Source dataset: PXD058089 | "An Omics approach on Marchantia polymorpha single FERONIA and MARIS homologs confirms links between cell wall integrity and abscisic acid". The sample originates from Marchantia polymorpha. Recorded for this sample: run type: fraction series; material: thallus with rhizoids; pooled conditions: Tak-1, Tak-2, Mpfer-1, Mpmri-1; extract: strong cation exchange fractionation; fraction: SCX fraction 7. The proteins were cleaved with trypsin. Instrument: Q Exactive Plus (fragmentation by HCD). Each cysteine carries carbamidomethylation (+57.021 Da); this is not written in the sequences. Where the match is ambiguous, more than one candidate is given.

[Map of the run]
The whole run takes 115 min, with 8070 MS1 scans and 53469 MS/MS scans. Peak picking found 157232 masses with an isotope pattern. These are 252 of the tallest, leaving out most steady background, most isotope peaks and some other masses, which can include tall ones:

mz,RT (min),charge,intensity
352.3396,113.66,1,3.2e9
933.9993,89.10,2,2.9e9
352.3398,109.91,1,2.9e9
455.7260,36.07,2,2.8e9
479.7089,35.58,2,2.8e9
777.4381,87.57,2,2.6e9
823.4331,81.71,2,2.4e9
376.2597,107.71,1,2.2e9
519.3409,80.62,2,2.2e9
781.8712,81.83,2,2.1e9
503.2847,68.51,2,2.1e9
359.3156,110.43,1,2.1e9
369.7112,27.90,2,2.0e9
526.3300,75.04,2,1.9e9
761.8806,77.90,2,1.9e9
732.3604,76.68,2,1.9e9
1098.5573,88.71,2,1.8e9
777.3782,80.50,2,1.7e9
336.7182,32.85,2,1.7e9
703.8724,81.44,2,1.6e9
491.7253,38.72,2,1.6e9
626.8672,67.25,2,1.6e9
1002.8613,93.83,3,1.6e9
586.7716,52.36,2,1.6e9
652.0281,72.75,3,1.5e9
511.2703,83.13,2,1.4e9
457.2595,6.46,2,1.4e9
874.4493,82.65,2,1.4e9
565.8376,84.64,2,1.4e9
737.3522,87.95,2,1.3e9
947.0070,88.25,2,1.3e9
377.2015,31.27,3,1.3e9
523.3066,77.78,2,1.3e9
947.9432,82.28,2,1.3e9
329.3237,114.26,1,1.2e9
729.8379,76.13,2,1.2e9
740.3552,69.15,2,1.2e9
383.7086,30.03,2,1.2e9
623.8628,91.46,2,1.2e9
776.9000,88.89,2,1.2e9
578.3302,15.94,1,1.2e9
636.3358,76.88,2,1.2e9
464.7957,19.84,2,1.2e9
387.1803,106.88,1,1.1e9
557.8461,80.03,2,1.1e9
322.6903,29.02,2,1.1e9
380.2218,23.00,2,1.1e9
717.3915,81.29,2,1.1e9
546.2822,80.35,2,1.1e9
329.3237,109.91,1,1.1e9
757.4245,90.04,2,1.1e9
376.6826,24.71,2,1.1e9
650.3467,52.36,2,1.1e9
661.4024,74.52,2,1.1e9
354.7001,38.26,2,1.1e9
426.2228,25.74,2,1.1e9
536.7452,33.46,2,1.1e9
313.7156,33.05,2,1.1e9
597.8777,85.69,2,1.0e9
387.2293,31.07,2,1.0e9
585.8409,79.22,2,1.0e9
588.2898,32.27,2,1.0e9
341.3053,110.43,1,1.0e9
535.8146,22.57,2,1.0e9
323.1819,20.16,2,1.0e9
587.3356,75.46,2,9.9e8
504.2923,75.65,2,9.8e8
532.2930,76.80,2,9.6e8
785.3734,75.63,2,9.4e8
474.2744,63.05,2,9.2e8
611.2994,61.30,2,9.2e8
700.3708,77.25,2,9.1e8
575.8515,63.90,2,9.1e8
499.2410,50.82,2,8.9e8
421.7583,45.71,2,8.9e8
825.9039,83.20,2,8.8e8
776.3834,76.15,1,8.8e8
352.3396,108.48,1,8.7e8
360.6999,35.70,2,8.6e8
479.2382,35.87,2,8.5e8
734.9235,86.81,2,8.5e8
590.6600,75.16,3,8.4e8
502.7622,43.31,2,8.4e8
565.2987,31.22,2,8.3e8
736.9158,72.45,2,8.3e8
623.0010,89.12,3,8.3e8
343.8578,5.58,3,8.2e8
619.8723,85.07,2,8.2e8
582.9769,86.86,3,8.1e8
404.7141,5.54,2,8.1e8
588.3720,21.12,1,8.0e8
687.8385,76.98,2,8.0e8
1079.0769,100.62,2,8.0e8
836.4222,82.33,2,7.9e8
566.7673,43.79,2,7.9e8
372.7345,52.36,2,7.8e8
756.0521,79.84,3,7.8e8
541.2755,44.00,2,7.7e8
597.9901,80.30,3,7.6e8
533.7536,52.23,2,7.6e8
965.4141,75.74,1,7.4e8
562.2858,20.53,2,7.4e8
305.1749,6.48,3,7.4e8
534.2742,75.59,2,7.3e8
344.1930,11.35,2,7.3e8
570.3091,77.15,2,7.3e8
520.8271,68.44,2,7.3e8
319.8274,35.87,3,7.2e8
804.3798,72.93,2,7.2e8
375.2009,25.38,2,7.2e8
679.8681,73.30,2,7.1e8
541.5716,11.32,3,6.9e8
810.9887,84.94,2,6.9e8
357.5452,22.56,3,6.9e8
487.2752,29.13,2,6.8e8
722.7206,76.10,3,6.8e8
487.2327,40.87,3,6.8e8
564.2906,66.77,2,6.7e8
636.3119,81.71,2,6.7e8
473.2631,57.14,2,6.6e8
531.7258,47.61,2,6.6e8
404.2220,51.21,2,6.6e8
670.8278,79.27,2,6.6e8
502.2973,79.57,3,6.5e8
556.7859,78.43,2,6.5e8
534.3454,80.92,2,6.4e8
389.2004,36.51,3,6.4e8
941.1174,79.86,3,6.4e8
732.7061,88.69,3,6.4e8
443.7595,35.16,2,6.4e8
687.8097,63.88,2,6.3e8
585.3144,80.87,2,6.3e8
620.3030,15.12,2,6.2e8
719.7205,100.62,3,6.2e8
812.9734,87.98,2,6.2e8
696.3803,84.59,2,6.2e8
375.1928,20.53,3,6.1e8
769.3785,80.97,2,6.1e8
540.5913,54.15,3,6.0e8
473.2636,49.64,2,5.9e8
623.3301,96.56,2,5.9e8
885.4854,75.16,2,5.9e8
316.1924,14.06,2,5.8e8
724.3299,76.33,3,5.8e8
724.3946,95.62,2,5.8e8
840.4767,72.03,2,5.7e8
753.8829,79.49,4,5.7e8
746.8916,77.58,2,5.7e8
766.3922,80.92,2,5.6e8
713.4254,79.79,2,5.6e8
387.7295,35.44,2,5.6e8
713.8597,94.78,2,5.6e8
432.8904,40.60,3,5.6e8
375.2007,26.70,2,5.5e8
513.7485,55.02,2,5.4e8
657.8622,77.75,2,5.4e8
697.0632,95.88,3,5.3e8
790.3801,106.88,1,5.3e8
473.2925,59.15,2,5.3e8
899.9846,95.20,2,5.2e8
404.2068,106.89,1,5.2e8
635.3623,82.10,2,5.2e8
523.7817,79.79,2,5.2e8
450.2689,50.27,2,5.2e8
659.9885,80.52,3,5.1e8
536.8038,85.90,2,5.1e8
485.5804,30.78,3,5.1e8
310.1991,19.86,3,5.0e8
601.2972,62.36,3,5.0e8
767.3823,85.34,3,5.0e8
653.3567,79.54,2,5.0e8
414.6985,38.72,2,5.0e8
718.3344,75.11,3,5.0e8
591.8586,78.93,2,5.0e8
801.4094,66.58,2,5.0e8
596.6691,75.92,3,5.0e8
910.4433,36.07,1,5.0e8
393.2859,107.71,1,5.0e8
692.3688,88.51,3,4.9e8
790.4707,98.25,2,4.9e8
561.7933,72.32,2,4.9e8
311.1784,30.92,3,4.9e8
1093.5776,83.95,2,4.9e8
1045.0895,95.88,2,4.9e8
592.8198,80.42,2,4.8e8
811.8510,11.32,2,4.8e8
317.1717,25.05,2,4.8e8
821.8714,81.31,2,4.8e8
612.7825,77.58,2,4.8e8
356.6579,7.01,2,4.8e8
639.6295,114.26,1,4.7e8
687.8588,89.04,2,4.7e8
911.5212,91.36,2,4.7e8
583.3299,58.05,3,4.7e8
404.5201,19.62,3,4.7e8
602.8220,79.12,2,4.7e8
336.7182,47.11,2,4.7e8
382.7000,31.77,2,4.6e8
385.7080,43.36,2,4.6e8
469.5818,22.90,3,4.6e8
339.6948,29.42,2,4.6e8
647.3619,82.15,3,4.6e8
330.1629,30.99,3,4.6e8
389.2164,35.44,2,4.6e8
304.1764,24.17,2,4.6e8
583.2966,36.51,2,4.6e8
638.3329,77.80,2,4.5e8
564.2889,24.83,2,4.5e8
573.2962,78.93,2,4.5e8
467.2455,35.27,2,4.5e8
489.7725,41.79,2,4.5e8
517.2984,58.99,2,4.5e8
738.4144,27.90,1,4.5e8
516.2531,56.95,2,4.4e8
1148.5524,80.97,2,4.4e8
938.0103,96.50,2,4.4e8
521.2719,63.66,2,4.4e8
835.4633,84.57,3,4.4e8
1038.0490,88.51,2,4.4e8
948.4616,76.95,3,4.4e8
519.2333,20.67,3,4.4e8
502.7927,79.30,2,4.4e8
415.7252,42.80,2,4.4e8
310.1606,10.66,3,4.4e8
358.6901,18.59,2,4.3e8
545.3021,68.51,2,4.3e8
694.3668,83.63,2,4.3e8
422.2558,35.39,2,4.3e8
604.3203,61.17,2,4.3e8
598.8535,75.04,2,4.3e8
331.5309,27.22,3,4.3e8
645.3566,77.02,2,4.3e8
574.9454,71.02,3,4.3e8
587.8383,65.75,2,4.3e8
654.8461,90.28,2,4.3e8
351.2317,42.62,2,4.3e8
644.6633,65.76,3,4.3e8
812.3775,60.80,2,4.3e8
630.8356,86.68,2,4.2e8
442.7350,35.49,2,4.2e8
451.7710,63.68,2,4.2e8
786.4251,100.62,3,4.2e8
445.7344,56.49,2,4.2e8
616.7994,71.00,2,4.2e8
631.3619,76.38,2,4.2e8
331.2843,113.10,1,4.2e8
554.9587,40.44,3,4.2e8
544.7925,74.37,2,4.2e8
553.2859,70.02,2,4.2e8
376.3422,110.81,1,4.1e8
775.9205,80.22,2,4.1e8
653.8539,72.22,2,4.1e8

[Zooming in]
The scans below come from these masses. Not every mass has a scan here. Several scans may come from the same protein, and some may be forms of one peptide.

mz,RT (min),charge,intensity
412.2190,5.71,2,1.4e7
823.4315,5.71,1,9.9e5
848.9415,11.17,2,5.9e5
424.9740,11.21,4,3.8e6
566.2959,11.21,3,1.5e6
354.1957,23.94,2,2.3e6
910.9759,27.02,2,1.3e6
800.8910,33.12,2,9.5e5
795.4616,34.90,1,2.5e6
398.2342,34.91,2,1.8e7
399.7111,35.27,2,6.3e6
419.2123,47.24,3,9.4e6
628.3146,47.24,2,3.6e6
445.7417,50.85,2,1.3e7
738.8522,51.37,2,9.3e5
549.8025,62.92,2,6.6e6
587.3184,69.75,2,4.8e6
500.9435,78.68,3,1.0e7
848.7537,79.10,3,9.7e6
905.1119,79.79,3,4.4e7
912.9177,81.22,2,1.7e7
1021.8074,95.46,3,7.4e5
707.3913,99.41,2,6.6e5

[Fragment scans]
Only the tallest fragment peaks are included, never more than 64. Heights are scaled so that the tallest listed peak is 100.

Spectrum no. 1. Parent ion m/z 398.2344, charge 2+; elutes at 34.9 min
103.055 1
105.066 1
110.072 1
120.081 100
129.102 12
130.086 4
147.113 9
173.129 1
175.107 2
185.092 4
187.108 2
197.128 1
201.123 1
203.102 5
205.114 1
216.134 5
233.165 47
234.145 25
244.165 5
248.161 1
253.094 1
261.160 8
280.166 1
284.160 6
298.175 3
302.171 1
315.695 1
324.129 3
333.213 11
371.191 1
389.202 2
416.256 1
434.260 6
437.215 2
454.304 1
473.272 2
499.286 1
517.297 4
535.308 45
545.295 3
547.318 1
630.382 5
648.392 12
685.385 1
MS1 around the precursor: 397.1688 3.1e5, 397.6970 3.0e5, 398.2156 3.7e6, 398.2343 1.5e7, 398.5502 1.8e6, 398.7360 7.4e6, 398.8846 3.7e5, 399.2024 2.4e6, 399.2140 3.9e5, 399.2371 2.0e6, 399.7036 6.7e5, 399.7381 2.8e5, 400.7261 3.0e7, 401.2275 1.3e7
Peak annotations:
147.113  y1 +K
234.145  y2 +S
333.213  y3 +V
434.260  y4 +T
535.308  y5 +T
648.392  y6 +L
261.160  b2 +FL
129.102  y1-H2O
130.086  y1-NH3
216.134  y2-H2O
517.297  y5-H2O
630.382  y6-H2O
315.695  y6-H2O 2+
233.165  a2
173.129  internal TV-CO
175.107  internal TT-CO
185.092  internal TT-H2O
187.108  internal VS
201.123  internal TV
203.102  internal TT
284.160  internal TTV-H2O
302.171  internal TTV
389.202  internal TTVS
120.081  Imm-F
Candidates:
* FLTTVSK 98%
From: Importin N-terminal domain-containing protein (AXG93_3678s1050, A0A176W7M5)
Further peaks fit a co-eluting peptide: HDAIASGSPLPK/3 at m/z 398.21, with y2 244.165, b2 253.094, b3 324.129, b4 437.215, y4 454.304, y7 685.385

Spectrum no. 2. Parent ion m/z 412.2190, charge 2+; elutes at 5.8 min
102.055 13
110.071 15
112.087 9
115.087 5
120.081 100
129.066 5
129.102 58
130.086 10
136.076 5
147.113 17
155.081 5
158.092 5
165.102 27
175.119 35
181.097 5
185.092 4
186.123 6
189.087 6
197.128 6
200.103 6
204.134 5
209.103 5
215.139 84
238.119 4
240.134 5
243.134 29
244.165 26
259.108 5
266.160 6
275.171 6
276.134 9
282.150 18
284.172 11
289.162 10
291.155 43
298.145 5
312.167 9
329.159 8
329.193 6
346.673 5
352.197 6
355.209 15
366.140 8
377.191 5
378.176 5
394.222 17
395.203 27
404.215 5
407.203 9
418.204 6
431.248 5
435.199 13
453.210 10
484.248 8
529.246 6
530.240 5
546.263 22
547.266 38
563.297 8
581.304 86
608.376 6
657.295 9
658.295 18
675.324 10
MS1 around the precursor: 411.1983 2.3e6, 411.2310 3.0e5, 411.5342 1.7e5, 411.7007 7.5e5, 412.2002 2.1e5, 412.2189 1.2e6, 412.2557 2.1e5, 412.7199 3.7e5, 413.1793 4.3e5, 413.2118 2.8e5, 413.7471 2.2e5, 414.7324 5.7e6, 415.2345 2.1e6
Peak annotations:
147.113  y1 +K
284.172  y2 +H
355.209  y3 +A
484.248  y4 +E
581.304  y5 +P
291.155  y5 2+
243.134  b2 +LE
129.102  y1-H2O
130.086  y1-NH3
266.160  y2-H2O
563.297  y5-H2O
282.150  y5-H2O 2+
346.673  y6-H2O 2+
215.139  a2
435.199  internal PEAH
102.055  Imm-E
110.071  Imm-H
Candidates:
* LEPEAHK 95%
From: COP9 signalosome complex subunit 4 (AXG93_267s1160, A0A176VJ99)

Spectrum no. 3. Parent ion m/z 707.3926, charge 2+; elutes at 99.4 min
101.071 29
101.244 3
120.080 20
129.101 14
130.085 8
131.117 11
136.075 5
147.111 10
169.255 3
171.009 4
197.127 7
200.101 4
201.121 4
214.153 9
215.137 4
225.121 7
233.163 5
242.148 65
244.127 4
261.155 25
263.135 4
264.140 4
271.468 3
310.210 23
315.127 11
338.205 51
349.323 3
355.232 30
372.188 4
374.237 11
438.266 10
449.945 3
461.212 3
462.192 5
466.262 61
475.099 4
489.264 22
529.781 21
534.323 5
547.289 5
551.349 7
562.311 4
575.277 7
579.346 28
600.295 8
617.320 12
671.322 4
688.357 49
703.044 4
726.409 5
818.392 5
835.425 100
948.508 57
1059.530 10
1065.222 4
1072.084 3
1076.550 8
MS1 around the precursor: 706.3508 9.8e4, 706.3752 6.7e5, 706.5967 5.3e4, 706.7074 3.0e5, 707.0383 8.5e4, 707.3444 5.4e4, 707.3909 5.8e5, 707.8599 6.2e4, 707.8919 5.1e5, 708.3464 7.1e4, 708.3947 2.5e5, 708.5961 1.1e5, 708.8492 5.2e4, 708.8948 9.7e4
Peak annotations:
147.111  y1 +K
261.155  y2 +N
374.237  y3 +L
489.264  y4 +D
617.320  y5 +Q
688.357  y6 +A
835.425  y7 +F
948.508  y8 +I
225.121  b2 +(-17.03)-QL
338.205  b3 +L
466.262  b4 +Q
579.346  b5 +I
726.409  b6 +F
129.101  y1-H2O
130.085  y1-NH3
244.127  y2-NH3
600.295  y5-NH3
818.392  y7-NH3
1059.530  y9-NH3
529.781  y9-H2O 2+
197.127  a2
310.210  a3
438.266  a4
551.349  a5
200.101  internal AQ
214.153  internal LQ-CO
242.148  internal LQ
315.127  internal AQD
355.232  internal LLQ
462.192  internal FAQD
101.071  Imm-Q
120.080  Imm-F
Candidates:
* (-17.03)-QLLQIFAQDLNK 99%
From: COP9 signalosome complex subunit 4 (AXG93_267s1160, A0A176VJ99)

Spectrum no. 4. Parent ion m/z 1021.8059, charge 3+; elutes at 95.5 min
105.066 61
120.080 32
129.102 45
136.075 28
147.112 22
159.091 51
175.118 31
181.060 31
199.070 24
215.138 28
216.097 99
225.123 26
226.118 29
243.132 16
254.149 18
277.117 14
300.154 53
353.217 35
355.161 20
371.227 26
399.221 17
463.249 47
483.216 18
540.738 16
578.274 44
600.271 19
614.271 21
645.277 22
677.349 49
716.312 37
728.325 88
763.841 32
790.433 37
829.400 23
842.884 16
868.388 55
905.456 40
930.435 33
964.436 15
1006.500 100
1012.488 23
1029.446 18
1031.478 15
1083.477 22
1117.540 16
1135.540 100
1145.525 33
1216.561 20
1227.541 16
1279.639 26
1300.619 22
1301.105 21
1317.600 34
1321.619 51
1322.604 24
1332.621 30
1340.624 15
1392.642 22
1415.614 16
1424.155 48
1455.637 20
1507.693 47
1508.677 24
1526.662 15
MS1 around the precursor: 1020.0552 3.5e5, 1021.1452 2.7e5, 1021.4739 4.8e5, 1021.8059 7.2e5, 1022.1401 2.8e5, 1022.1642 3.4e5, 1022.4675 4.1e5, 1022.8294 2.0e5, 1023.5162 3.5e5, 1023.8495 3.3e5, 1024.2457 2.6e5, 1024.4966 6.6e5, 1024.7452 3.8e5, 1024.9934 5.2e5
Peak annotations:
147.112  y1 +K
463.249  y5
578.274  y6 +D
677.349  y7 +V
790.433  y8 +L
905.456  y9 +D
1006.500  y10 +T
1135.540  y11 +E
1321.619  y12 +W
1392.642  y13 +A
1507.693  y14 +D
1424.155  y25 2+
216.097  b2 +SQ
1083.477  b9
964.436  b16 2+
129.102  y1-H2O
1117.540  y11-H2O
199.070  b2-NH3
226.118  internal QP
300.154  internal IDA
355.161  internal PQE
483.216  internal QPQE
120.080  Imm-F
159.091  Imm-W
Candidates:
* SQPQEQTHFPDFIDAWETDLVDSGTAK picked at isotope +1 99%
From: Synergin gamma C-terminal domain-containing protein (Mp_4g10430, A0AAF6B8G2)

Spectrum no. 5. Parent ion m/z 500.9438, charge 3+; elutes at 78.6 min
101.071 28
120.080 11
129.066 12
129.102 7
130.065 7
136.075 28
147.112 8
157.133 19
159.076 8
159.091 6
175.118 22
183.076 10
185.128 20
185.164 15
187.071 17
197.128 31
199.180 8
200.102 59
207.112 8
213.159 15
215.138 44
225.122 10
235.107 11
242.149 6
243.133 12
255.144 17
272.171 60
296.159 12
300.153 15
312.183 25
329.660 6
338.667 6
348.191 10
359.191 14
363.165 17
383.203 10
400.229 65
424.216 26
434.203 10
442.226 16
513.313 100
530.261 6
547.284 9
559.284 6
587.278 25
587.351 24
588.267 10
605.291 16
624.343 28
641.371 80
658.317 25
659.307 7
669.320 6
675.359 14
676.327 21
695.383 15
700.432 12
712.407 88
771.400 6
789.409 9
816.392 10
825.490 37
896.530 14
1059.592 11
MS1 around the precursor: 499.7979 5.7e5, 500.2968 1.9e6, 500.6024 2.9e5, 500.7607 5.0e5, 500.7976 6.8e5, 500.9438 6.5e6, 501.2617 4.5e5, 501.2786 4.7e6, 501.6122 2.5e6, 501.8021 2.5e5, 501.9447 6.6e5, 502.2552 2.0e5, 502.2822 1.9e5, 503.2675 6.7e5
Peak annotations:
175.118  y1 +R
272.171  y2 +P
400.229  y3 +Q
513.313  y4 +I
641.371  y5 +Q
712.407  y6 +A
825.490  y7 +L
896.530  y8 +A
1059.592  y9 +Y
243.133  b2 +EI
442.226  b4 +AQ
605.291  b5 +Y
676.327  b6 +A
789.409  b7 +L
255.144  y2-NH3
383.203  y3-NH3
624.343  y5-NH3
695.383  y6-NH3
348.191  y6-NH3 2+
225.122  b2-H2O
296.159  b3-H2O
424.216  b4-H2O
587.278  b5-H2O
588.267  b5-NH3
658.317  b6-H2O
659.307  b6-NH3
771.400  b7-H2O
215.138  a2
157.133  internal IA-CO
185.128  internal IA
200.102  internal AQ
207.112  internal YA-CO
235.107  internal YA
242.149  internal QI
363.165  internal AQY
434.203  internal AQYA
101.071  Imm-Q
136.075  Imm-Y
Candidates:
* EIAQYALAQIQPR 99%
From: COP9 signalosome complex subunit 4 (AXG93_267s1160, A0A176VJ99)

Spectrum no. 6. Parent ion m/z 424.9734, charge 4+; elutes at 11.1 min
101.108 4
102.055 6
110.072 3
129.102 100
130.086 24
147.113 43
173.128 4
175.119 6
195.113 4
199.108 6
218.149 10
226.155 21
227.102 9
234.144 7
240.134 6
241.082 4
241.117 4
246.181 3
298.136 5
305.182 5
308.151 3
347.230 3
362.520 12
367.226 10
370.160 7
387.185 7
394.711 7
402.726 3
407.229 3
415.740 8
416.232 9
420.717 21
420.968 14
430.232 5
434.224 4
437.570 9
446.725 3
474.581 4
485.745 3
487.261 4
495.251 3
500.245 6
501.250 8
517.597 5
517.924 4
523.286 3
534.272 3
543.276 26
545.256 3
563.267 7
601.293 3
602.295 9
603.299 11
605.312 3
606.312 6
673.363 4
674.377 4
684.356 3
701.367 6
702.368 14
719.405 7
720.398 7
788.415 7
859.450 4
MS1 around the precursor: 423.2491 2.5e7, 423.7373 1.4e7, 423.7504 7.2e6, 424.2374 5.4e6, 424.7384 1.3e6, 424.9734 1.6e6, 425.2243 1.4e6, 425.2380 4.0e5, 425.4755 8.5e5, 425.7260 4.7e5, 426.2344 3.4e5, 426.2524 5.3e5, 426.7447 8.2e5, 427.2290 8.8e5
Peak annotations:
147.113  y1 +K
234.144  y2 +S
305.182  y3 +A
434.224  y4 +E
563.267  y5 +E
788.415  y7 +PK
394.711  y7 2+
859.450  y8 +A
430.232  y8 2+
543.276  y10 2+ +PE
362.520  y10 3+
437.570  y12 3+ +PK
387.185  b3 +KEE
517.597  b14 3+
129.102  y1-H2O
130.086  y1-NH3
545.256  y5-H2O
485.745  y9-H2O 2+
534.272  y10-H2O 2+
240.134  b2-H2O
241.117  b2-NH3
370.160  b3-NH3
446.725  b8-NH3 2+
495.251  b9-NH3 2+
101.108  a1
420.717  precursor-NH3 4+
199.108  internal EP-CO
226.155  internal PK
227.102  internal EP
523.286  internal PKPEA
102.055  Imm-E
420.968  precursor-NH3 4+ M+1
Candidates:
* KEEPKPEAPKEEASK 99%
From: Uncharacterized protein (AXG93_1193s1030, A0A176WKX2)

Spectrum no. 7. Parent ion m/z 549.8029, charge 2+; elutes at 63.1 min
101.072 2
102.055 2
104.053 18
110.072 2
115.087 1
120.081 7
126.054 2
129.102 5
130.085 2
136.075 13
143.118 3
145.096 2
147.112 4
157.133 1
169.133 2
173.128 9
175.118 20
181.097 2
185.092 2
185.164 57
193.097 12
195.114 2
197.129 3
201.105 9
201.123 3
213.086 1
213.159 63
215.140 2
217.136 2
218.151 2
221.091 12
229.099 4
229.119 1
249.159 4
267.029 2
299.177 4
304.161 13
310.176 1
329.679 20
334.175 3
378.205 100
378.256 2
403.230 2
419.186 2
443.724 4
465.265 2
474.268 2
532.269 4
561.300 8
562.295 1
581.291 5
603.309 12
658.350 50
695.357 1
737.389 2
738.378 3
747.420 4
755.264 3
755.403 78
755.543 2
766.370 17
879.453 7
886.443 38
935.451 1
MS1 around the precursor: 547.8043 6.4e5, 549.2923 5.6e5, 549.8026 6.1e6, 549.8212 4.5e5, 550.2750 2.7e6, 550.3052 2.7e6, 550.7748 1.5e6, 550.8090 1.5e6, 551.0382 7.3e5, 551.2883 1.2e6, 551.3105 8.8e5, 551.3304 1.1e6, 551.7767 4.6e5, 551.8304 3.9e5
Peak annotations:
175.118  y1 +R
403.230  y3 +LD
474.268  y4 +A
561.300  y5 +S
658.350  y6 +P
329.679  y6 2+
755.403  y7 +P
378.205  y7 2+
886.443  y8 +M
443.724  y8 2+
213.159  b2 +VI
737.389  y7-H2O
738.378  y7-NH3
185.164  a2
185.092  internal PS
195.114  internal PP
201.105  internal MP-CO
201.123  internal LD-CO
229.099  internal MP
229.119  internal LD
581.291  internal PPSALD
104.053  Imm-M
Candidates:
* VIMPPSALDR 99%
From: Uncharacterized protein (AXG93_1193s1030, A0A176WKX2)
Further peaks fit a co-eluting peptide: GYLYAIDER/2 at m/z 550.28, with b2 221.091, y2 304.161, b3 334.175, y3 419.186, y4 532.269, y5 603.309, y6 766.370, y7 879.453

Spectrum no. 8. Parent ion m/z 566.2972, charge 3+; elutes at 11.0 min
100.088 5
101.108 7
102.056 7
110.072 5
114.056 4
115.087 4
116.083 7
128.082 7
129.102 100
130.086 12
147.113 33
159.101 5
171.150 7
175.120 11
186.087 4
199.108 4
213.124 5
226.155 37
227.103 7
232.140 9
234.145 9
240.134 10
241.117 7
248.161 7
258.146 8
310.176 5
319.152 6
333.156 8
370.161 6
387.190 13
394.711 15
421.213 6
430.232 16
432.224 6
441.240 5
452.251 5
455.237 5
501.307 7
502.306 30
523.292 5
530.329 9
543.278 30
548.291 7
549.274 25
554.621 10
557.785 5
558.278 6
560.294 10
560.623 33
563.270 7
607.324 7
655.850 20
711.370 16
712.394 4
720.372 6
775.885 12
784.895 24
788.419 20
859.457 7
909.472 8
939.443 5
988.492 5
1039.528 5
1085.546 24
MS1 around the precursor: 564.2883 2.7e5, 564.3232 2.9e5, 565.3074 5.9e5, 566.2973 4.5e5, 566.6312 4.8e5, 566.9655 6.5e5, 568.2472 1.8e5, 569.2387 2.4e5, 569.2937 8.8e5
Same neutral mass as scan 6, in a different charge state and at about the same time. The peaks in common include that scan's y1, y2, y5, y7, y7 2+, y8, y8 2+ and y10 2+.
Peak annotations:
147.113  y1 +K
234.145  y2 +S
563.270  y5 +EEA
788.419  y7 +PK
394.711  y7 2+
859.457  y8 +A
430.232  y8 2+
988.492  y9 +E
1085.546  y10 +P
543.278  y10 2+
607.324  y11 2+ +K
655.850  y12 2+ +P
720.372  y13 2+ +E
784.895  y14 2+ +E
258.146  b2 +KE
387.190  b3 +E
909.472  b8
455.237  b8 2+
775.885  b14 2+
129.102  y1-H2O
130.086  y1-NH3
711.370  y13-H2O 2+
240.134  b2-H2O
241.117  b2-NH3
370.161  b3-NH3
101.108  a1
560.294  precursor-H2O 3+
560.623  precursor-NH3 3+
199.108  internal EP-CO
226.155  internal PK
227.103  internal EP
452.251  internal EPKP
523.292  internal PKPEA
102.056  Imm-E
Candidates:
* KEEPKPEAPKEEASK 99%
From: Uncharacterized protein (AXG93_1193s1030, A0A176WKX2)

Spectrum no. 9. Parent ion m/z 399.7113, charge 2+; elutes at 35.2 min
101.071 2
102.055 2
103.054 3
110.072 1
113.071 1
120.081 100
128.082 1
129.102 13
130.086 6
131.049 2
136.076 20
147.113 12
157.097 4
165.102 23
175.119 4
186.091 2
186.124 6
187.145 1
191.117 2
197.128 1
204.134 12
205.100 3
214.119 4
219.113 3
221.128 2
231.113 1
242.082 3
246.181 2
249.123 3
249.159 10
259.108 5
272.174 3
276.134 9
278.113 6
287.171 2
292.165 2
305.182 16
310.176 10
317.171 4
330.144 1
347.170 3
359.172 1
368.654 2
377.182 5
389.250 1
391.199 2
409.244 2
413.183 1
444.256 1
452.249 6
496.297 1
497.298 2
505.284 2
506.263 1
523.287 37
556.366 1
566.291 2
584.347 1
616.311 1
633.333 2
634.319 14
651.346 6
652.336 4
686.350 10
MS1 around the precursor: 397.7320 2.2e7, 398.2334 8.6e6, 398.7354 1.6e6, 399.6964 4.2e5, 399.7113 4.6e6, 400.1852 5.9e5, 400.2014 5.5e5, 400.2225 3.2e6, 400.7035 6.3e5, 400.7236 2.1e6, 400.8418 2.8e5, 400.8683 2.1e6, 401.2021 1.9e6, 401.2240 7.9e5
Peak annotations:
147.113  y1 +K
204.134  y2 +G
305.182  y3 +T
452.249  y4 +F
523.287  y5 +A
651.346  y6 +Q
276.134  b2 +FQ
347.170  b3 +A
129.102  y1-H2O
130.086  y1-NH3
186.124  y2-H2O
287.171  y3-H2O
506.263  y5-NH3
633.333  y6-H2O
634.319  y6-NH3
317.171  y6-H2O 2+
259.108  b2-NH3
330.144  b3-NH3
391.199  precursor-NH3 2+
191.117  internal AF-CO
219.113  internal AF
221.128  internal FT-CO
231.113  internal FT-H2O
249.123  internal FT
377.182  internal AFTG
101.071  Imm-Q
120.081  Imm-F
Candidates:
* FQAFTGK 99%
From: Uncharacterized protein (AXG93_1193s1030, A0A176WKX2)

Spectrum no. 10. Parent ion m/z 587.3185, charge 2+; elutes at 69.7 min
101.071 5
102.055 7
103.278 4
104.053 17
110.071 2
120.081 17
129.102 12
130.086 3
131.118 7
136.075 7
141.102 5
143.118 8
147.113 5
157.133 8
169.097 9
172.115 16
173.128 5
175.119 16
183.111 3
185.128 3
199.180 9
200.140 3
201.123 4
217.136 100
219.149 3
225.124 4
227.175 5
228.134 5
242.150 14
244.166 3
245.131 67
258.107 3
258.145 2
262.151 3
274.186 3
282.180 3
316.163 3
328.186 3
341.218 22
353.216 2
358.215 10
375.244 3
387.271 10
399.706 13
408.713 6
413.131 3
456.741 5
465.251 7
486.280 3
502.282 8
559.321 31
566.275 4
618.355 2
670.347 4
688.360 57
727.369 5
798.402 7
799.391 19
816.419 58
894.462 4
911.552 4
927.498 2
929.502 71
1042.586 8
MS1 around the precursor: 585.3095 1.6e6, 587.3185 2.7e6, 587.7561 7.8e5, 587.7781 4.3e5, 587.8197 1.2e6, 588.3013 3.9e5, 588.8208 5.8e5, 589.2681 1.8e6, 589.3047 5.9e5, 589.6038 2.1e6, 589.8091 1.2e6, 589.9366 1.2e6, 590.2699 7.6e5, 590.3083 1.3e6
Peak annotations:
175.119  y1 +R
274.186  y2 +V
387.271  y3 +I
559.321  y5 +GD
688.360  y6 +E
816.419  y7 +Q
408.713  y7 2+
929.502  y8 +L
465.251  y8 2+
1042.586  y9 +L
245.131  b2 +ML
358.215  b3 +L
670.347  y6-H2O
798.402  y7-H2O
799.391  y7-NH3
399.706  y7-H2O 2+
456.741  y8-NH3 2+
217.136  a2
199.180  internal LL-CO
227.175  internal LL
242.150  internal LQ
258.107  internal QE
328.186  internal DIV
101.071  Imm-Q
102.055  Imm-E
104.053  Imm-M
Candidates:
* MLLQEGDIVR 99%
From: Uncharacterized protein (AXG93_1193s1030, A0A176WKX2)

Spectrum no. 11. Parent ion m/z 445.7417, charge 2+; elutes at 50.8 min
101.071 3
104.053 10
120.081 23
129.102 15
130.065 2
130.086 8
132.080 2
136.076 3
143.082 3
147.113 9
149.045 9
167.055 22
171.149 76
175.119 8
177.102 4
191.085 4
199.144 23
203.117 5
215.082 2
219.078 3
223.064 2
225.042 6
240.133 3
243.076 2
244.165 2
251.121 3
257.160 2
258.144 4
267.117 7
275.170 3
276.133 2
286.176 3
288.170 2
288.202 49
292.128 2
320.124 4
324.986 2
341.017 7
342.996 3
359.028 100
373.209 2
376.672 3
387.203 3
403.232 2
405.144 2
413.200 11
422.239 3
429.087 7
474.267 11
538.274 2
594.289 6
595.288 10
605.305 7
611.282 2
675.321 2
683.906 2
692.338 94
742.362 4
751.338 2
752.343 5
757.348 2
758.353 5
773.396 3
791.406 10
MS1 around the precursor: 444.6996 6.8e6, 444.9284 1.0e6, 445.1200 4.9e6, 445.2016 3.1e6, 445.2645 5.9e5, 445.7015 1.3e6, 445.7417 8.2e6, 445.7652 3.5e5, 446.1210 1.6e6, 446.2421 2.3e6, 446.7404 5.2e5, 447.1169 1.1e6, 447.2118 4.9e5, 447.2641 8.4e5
Peak annotations:
175.119  y1 +R
288.202  y2 +L
403.232  y3 +D
474.267  y4 +A
605.305  y5 +M
692.338  y6 +S
791.406  y7 +V
199.144  b2 +VV
286.176  b3 +S
773.396  y7-H2O
387.203  y7-H2O 2+
171.149  a2
191.085  internal SM-CO
219.078  internal SM
405.144  internal SMAD
104.053  Imm-M
Candidates:
* VVSMADLR 99%
From: Importin N-terminal domain-containing protein (AXG93_3678s1050, A0A176W7M5)

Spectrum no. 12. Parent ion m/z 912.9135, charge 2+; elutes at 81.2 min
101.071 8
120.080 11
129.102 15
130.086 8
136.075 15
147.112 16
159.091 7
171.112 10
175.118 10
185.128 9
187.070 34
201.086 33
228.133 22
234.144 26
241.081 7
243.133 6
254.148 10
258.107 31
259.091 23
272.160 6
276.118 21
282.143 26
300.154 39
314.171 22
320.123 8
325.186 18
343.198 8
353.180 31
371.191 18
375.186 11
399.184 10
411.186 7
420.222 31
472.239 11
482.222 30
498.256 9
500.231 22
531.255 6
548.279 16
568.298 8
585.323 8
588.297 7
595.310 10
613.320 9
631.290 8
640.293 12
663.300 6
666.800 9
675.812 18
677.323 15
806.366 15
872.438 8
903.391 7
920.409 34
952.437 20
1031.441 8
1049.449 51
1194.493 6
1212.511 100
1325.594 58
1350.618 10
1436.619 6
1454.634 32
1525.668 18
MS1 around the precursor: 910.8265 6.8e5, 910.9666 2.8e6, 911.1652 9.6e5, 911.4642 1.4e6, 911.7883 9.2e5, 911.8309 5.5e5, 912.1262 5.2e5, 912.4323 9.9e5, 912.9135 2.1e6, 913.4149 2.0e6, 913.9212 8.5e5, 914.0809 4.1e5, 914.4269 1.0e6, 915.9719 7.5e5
Peak annotations:
147.112  y1 +K
234.144  y2 +S
420.222  y3 +W
548.279  y4 +Q
677.323  y5 +E
806.366  y6 +E
920.409  y7 +N
1049.449  y8 +E
1212.511  y9 +Y
1325.594  y10 +L
663.300  y10 2+
1454.634  y11 +E
1525.668  y12 +A
187.070  b2 +EG
300.154  b3 +L
371.191  b4 +A
500.231  b5 +E
613.320  b6 +L
129.102  y1-H2O
130.086  y1-NH3
531.255  y4-NH3
1031.441  y8-H2O
1194.493  y9-H2O
1436.619  y11-H2O
282.143  b3-H2O
353.180  b4-H2O
482.222  b5-H2O
595.310  b6-H2O
272.160  a3
343.198  a4
472.239  a5
585.323  a6
171.112  internal GL
185.128  internal LA
201.086  internal AE
241.081  internal EE-H2O
243.133  internal EL
258.107  internal EQ
259.091  internal EE
314.171  internal LAE
101.071  Imm-Q
136.075  Imm-Y
159.091  Imm-W
Candidates:
* EGLAELYENEEQWSK 90%
From: COP9 signalosome complex subunit 4 (AXG93_267s1160, A0A176VJ99)

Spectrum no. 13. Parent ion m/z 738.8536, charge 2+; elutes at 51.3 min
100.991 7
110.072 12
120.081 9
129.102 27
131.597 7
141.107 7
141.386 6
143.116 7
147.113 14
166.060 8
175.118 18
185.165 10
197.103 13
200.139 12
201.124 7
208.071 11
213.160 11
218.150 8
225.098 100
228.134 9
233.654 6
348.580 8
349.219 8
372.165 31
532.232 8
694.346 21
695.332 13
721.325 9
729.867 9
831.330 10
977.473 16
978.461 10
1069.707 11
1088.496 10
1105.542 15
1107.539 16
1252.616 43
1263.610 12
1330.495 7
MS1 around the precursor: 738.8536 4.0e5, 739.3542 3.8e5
Peak annotations:
147.113  y1 +K
218.150  y2 +A
977.473  y9
1105.542  y10 +Q
1252.616  y11 +F
695.332  y12 2+ +H
225.098  b2 +SH
372.165  b3 +F
831.330  b7
129.102  y1-H2O
200.139  y2-H2O
201.124  y2-NH3
1088.496  y10-NH3
197.103  a2
110.072  Imm-H
120.081  Imm-F
Candidates:
* SHFQSDEIDSLAK 98%
From: Synergin gamma C-terminal domain-containing protein (Mp_4g10430, A0AAF6B8G2)

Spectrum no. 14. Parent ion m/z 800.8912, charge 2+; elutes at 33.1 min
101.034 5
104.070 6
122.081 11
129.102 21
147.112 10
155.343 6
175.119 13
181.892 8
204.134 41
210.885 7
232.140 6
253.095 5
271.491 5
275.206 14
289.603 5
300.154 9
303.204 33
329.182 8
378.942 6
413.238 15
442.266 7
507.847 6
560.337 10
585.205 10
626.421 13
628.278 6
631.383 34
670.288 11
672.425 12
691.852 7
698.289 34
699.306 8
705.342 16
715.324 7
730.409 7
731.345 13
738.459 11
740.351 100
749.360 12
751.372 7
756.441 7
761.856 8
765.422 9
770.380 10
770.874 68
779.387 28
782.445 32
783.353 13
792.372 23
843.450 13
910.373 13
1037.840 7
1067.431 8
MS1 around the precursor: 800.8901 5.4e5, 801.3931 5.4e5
Peak annotations: no assignments
Candidates: none found

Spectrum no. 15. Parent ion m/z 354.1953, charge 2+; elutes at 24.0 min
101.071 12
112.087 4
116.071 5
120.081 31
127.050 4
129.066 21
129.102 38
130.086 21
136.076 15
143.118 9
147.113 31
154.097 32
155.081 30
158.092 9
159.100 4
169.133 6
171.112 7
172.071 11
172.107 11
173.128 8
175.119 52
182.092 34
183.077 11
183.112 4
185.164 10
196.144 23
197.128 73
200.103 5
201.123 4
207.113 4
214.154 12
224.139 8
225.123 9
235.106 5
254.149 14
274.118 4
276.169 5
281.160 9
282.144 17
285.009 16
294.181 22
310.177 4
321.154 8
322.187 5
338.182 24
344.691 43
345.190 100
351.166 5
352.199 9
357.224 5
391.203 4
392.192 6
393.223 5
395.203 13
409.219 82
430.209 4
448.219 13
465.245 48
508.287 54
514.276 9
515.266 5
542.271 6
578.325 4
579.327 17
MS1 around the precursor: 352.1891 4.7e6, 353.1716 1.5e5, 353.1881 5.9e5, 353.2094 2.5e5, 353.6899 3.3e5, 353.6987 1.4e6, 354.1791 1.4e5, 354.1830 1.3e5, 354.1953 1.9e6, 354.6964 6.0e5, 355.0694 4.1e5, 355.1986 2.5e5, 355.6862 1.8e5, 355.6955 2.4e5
Peak annotations: no assignments
Candidates: no peptide assigned

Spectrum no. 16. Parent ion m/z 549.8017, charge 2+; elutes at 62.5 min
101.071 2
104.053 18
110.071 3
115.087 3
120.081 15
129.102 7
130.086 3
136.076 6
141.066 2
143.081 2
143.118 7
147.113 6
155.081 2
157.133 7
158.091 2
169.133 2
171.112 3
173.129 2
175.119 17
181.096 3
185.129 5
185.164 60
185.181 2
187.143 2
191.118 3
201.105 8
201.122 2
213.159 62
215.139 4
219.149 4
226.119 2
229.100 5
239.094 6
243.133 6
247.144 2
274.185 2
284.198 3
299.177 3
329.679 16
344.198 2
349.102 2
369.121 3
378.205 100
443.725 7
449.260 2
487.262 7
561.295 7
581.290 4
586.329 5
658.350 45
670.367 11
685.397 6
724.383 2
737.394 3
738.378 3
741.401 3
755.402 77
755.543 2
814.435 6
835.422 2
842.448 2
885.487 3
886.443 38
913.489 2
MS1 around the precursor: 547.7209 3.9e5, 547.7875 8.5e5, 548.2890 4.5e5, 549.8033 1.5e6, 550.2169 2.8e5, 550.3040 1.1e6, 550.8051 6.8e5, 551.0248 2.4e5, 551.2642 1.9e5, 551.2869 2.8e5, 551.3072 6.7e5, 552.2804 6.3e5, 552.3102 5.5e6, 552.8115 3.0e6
The same precursor as scan 7. Shared peaks include that scan's y1, y5, y6, y6 2+, y7, y7 2+, y8 and y8 2+.
Peak annotations:
175.119  y1 +R
561.295  y5
658.350  y6 +P
329.679  y6 2+
755.402  y7 +P
378.205  y7 2+
886.443  y8 +M
443.725  y8 2+
213.159  b2 +VI
344.198  b3 +M
158.091  y1-NH3
737.394  y7-H2O
738.378  y7-NH3
185.164  a2
157.133  internal AL-CO
185.129  internal AL
201.105  internal MP-CO
229.100  internal MP
581.290  internal PPSALD
104.053  Imm-M
Candidates:
* VIMPPSALDR 99%
From: Uncharacterized protein (AXG93_1193s1030, A0A176WKX2)

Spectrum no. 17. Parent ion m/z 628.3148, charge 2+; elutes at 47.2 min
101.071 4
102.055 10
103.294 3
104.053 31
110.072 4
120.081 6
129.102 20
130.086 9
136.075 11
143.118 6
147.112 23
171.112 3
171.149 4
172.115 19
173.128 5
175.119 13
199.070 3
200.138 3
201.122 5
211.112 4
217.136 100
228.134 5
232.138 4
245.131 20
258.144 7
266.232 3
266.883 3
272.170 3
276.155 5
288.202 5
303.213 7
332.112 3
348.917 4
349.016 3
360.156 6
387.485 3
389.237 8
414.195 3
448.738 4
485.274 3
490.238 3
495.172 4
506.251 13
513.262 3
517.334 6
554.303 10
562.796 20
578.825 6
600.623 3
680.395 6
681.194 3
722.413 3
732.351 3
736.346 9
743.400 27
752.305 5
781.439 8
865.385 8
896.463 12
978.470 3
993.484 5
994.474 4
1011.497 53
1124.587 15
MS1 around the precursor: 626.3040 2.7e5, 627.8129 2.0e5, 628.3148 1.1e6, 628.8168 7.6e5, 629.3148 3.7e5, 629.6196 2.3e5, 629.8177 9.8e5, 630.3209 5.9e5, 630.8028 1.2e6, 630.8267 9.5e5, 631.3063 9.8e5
Peak annotations:
147.112  y1 +K
276.155  y2 +E
389.237  y3 +L
517.334  y4 +K
680.395  y5 +Y
781.439  y6 +T
896.463  y7 +D
448.738  y7 2+
1011.497  y8 +D
506.251  y8 2+
1124.587  y9 +L
562.796  y9 2+
245.131  b2 +ML
360.156  b3 +D
129.102  y1-H2O
130.086  y1-NH3
258.144  y2-H2O
993.484  y8-H2O
994.474  y8-NH3
217.136  a2
495.172  internal DDTY
102.055  Imm-E
104.053  Imm-M
136.075  Imm-Y
Candidates:
* MLDDTYKLEK 99%
From: COP9 signalosome complex subunit 4 (AXG93_267s1160, A0A176VJ99)

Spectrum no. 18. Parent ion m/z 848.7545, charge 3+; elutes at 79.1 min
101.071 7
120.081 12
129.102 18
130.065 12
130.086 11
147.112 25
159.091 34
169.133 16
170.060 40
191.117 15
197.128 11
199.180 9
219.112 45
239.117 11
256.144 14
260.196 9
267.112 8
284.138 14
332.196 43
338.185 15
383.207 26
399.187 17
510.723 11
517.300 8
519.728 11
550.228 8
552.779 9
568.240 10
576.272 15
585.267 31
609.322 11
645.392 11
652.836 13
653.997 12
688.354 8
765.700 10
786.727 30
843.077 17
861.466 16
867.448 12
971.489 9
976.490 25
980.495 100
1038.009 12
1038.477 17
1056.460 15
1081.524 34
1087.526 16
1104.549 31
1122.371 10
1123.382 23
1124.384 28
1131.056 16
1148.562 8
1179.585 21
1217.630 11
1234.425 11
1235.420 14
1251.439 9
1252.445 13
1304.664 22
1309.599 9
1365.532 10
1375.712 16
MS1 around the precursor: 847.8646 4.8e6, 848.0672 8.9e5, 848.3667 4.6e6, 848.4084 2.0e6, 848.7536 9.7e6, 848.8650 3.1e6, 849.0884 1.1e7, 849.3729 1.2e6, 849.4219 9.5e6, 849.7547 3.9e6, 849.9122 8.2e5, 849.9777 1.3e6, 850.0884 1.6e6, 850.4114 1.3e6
Peak annotations:
147.112  y1 +K
260.196  y2 +I
517.300  y4 +EQ
645.392  y5 +K
861.466  y7 +SE
976.490  y8 +D
1104.549  y9 +Q
552.779  y9 2+
1217.630  y10 +I
609.322  y10 2+
1304.664  y11 +S
652.836  y11 2+
1375.712  y12 +A
688.354  y12 2+
867.448  y16 2+
980.495  y18 2+ +PE
1038.009  y19 2+ +D
1081.524  y20 2+ +S
1131.056  y21 2+ +V
1179.585  y22 2+ +P
786.727  y22 3+
284.138  b2 +WP
383.207  b3 +V
585.267  b5 +SD
1056.460  b10
129.102  y1-H2O
130.086  y1-NH3
1087.526  y9-NH3
971.489  y18-H2O 2+
1309.599  b13-H2O
256.144  a2
843.077  precursor-NH3 3+
169.133  internal PV-CO
197.128  internal PV
399.187  internal PVSD
101.071  Imm-Q
159.091  Imm-W
Candidates:
* WPVSDPEGSTLASIQDSEKEQIK 99%
From: Importin N-terminal domain-containing protein (AXG93_3678s1050, A0A176W7M5)

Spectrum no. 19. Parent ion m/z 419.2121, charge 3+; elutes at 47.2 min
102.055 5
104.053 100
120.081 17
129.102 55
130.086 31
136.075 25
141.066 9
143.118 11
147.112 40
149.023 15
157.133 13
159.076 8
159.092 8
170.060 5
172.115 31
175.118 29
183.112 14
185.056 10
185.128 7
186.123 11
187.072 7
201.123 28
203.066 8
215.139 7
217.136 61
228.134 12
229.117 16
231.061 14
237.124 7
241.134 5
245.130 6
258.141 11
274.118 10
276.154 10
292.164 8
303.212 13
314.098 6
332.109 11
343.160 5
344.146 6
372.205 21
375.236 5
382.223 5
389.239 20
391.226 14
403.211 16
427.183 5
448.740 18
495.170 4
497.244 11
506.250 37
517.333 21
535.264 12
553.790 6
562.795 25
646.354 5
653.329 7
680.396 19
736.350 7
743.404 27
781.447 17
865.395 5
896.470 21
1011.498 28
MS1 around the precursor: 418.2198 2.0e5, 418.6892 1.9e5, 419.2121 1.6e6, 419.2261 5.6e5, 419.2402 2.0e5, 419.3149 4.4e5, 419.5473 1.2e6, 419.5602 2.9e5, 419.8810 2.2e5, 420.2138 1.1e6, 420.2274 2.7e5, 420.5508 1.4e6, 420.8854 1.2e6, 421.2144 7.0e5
The same neutral mass as scan 17, in a different charge state and at about the same time. Shared peaks include that scan's y4, y5, y6, y7, y7 2+, y8, y8 2+ and y9 2+.
Peak annotations:
147.112  y1 +K
276.154  y2 +E
389.239  y3 +L
517.333  y4 +K
680.396  y5 +Y
781.447  y6 +T
391.226  y6 2+
896.470  y7 +D
448.740  y7 2+
1011.498  y8 +D
506.250  y8 2+
562.795  y9 2+ +L
245.130  b2 +ML
129.102  y1-H2O
130.086  y1-NH3
258.141  y2-H2O
382.223  y6-H2O 2+
497.244  y8-H2O 2+
553.790  y9-H2O 2+
217.136  a2
201.123  internal LD-CO
203.066  internal DD-CO
229.117  internal LD
231.061  internal DD
292.164  internal YK
314.098  internal DDT-H2O
332.109  internal DDT
344.146  internal LDD
495.170  internal DDTY
102.055  Imm-E
104.053  Imm-M
136.075  Imm-Y
Candidates:
* MLDDTYKLEK 99%
From: COP9 signalosome complex subunit 4 (AXG93_267s1160, A0A176VJ99)

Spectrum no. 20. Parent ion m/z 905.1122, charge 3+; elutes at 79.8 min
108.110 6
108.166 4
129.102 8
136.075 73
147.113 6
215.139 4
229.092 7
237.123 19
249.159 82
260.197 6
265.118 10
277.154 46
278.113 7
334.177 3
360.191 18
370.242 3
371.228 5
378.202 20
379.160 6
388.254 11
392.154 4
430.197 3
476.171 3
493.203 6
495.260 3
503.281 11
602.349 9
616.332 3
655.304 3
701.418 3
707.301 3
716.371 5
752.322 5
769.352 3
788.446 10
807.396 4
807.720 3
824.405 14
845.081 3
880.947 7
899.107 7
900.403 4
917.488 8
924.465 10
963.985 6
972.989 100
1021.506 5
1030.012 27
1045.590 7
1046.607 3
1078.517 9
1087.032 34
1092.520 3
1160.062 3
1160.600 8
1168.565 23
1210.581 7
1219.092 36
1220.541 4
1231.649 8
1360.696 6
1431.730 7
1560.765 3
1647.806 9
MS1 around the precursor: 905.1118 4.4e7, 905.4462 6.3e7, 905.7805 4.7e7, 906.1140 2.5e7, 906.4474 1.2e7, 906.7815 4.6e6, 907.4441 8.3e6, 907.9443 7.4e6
Peak annotations:
147.113  y1 +K
260.197  y2 +L
388.254  y3 +Q
503.281  y4 +D
602.349  y5 +V
701.418  y6 +V
788.446  y7 +S
917.488  y8 +E
1045.590  y9 +K
1231.649  y11 +AD
616.332  y11 2+
1360.696  y12 +E
1431.730  y13 +A
716.371  y13 2+
1560.765  y14 +E
1647.806  y15 +S
824.405  y15 2+
880.947  y16 2+ +L
924.465  y17 2+ +S
972.989  y18 2+ +P
1030.012  y19 2+ +N
1087.032  y20 2+ +N
1168.565  y21 2+ +Y
1219.092  y22 2+ +T
277.154  b2 +YL
378.202  b3 +T
655.304  b5 +YN
769.352  b6 +N
129.102  y1-H2O
370.242  y3-H2O
371.228  y3-NH3
963.985  y18-H2O 2+
1021.506  y19-NH3 2+
1078.517  y20-NH3 2+
1210.581  y22-NH3 2+
360.191  b3-H2O
752.322  b6-NH3
249.159  a2
899.107  precursor-H2O 3+
215.139  internal LT
229.092  internal NN
237.123  internal TY-CO
265.118  internal TY
278.113  internal YN
379.160  internal TYN
392.154  internal YNN
493.203  internal TYNN
136.075  Imm-Y
Candidates:
* YLTYNNPSLSEAEADKESVVDQLK 99%
From: Importin N-terminal domain-containing protein (AXG93_3678s1050, A0A176W7M5)

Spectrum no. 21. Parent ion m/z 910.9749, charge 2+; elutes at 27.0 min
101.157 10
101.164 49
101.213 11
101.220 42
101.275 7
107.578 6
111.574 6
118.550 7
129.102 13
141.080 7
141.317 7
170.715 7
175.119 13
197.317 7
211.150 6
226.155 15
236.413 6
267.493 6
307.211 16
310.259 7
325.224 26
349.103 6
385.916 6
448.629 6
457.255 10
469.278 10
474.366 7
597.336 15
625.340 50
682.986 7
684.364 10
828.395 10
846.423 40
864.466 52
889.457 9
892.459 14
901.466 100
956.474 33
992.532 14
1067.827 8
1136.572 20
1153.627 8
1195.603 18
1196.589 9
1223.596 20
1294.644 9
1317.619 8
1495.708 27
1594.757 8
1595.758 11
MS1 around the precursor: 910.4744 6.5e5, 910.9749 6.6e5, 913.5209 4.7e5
Peak annotations:
175.119  y1 +R
457.255  y4 +GPQ
625.340  y6 +PA
864.466  y9 +PAA
992.532  y11 +GA
1136.572  y13 +GS
1223.596  y14 +S
1294.644  y15 +A
1495.708  y18 +GSG
846.423  y20 2+ +PV
226.155  b2 +KP
325.224  b3 +V
469.278  b5 +GS
597.336  b7 +GA
684.364  b8 +S
956.474  b12
1195.603  b15 +PAA
307.211  b3-H2O
901.466  precursor-H2O 2+
Candidates:
* KPVGSGASGSGAPAAPAGPQR picked at isotope +1 99%
From: Uncharacterized protein (AXG93_1193s1030, A0A176WKX2)

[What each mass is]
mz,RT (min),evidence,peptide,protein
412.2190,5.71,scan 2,LEPEAHK,COP9 signalosome complex subunit 4 (A0A176VJ99)
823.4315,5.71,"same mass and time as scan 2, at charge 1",LEPEAHK,COP9 signalosome complex subunit 4 (A0A176VJ99)
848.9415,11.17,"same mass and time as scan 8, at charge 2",KEEPKPEAPKEEASK,Uncharacterized protein (A0A176WKX2)
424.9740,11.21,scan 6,KEEPKPEAPKEEASK,Uncharacterized protein (A0A176WKX2)
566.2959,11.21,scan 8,KEEPKPEAPKEEASK,Uncharacterized protein (A0A176WKX2)
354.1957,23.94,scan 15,unlabelled,-
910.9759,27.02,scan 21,KPVGSGASGSGAPAAPAGPQR picked at isotope +1,Uncharacterized protein (A0A176WKX2)
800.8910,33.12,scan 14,unlabelled,-
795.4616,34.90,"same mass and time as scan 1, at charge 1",FLTTVSK,Importin N-terminal domain-containing protein (A0A176W7M5)
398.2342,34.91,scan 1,FLTTVSK,Importin N-terminal domain-containing protein (A0A176W7M5)
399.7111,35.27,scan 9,FQAFTGK,Uncharacterized protein (A0A176WKX2)
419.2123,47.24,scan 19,MLDDTYKLEK,COP9 signalosome complex subunit 4 (A0A176VJ99)
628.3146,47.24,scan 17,MLDDTYKLEK,COP9 signalosome complex subunit 4 (A0A176VJ99)
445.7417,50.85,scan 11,VVSMADLR,Importin N-terminal domain-containing protein (A0A176W7M5)
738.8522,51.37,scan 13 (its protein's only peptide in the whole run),SHFQSDEIDSLAK,Synergin gamma C-terminal domain-containing protein (A0AAF6B8G2) (rests on one peptide)
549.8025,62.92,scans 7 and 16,VIMPPSALDR,Uncharacterized protein (A0A176WKX2)
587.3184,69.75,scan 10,MLLQEGDIVR,Uncharacterized protein (A0A176WKX2)
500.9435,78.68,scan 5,EIAQYALAQIQPR,COP9 signalosome complex subunit 4 (A0A176VJ99)
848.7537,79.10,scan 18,WPVSDPEGSTLASIQDSEKEQIK,Importin N-terminal domain-containing protein (A0A176W7M5)
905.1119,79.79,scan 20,YLTYNNPSLSEAEADKESVVDQLK,Importin N-terminal domain-containing protein (A0A176W7M5)
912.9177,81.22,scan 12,EGLAELYENEEQWSK,COP9 signalosome complex subunit 4 (A0A176VJ99)
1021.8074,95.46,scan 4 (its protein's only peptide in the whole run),SQPQEQTHFPDFIDAWETDLVDSGTAK picked at isotope +1,Synergin gamma C-terminal domain-containing protein (A0AAF6B8G2) (rests on one peptide)
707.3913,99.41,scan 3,(-17.03)-QLLQIFAQDLNK,COP9 signalosome complex subunit 4 (A0A176VJ99)

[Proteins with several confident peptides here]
- Scans 1, 11, 18 and 20: 4 peptides of Importin N-terminal domain-containing protein (AXG93_3678s1050, A0A176W7M5). These scans cover residues 75-97, 250-273, 325-331 and 576-583 of its 1020 residues.
- Scans 2, 3, 5, 12, 17 and 19: 5 peptides of COP9 signalosome complex subunit 4 (AXG93_267s1160, A0A176VJ99). These scans cover residues 145-176, 189-203 and 219-228 of its 477 residues.
- Scans 4 and 13: 2 peptides of Synergin gamma C-terminal domain-containing protein (Mp_4g10430, A0AAF6B8G2). These scans cover residues 442-468 and 749-761 of its 985 residues.
- Scans 6, 7, 8, 9, 10, 16 and 21: 5 peptides of Uncharacterized protein (AXG93_1193s1030, A0A176WKX2). These scans cover residues 39-48, 95-104, 259-279 and 302-323 of its 329 residues.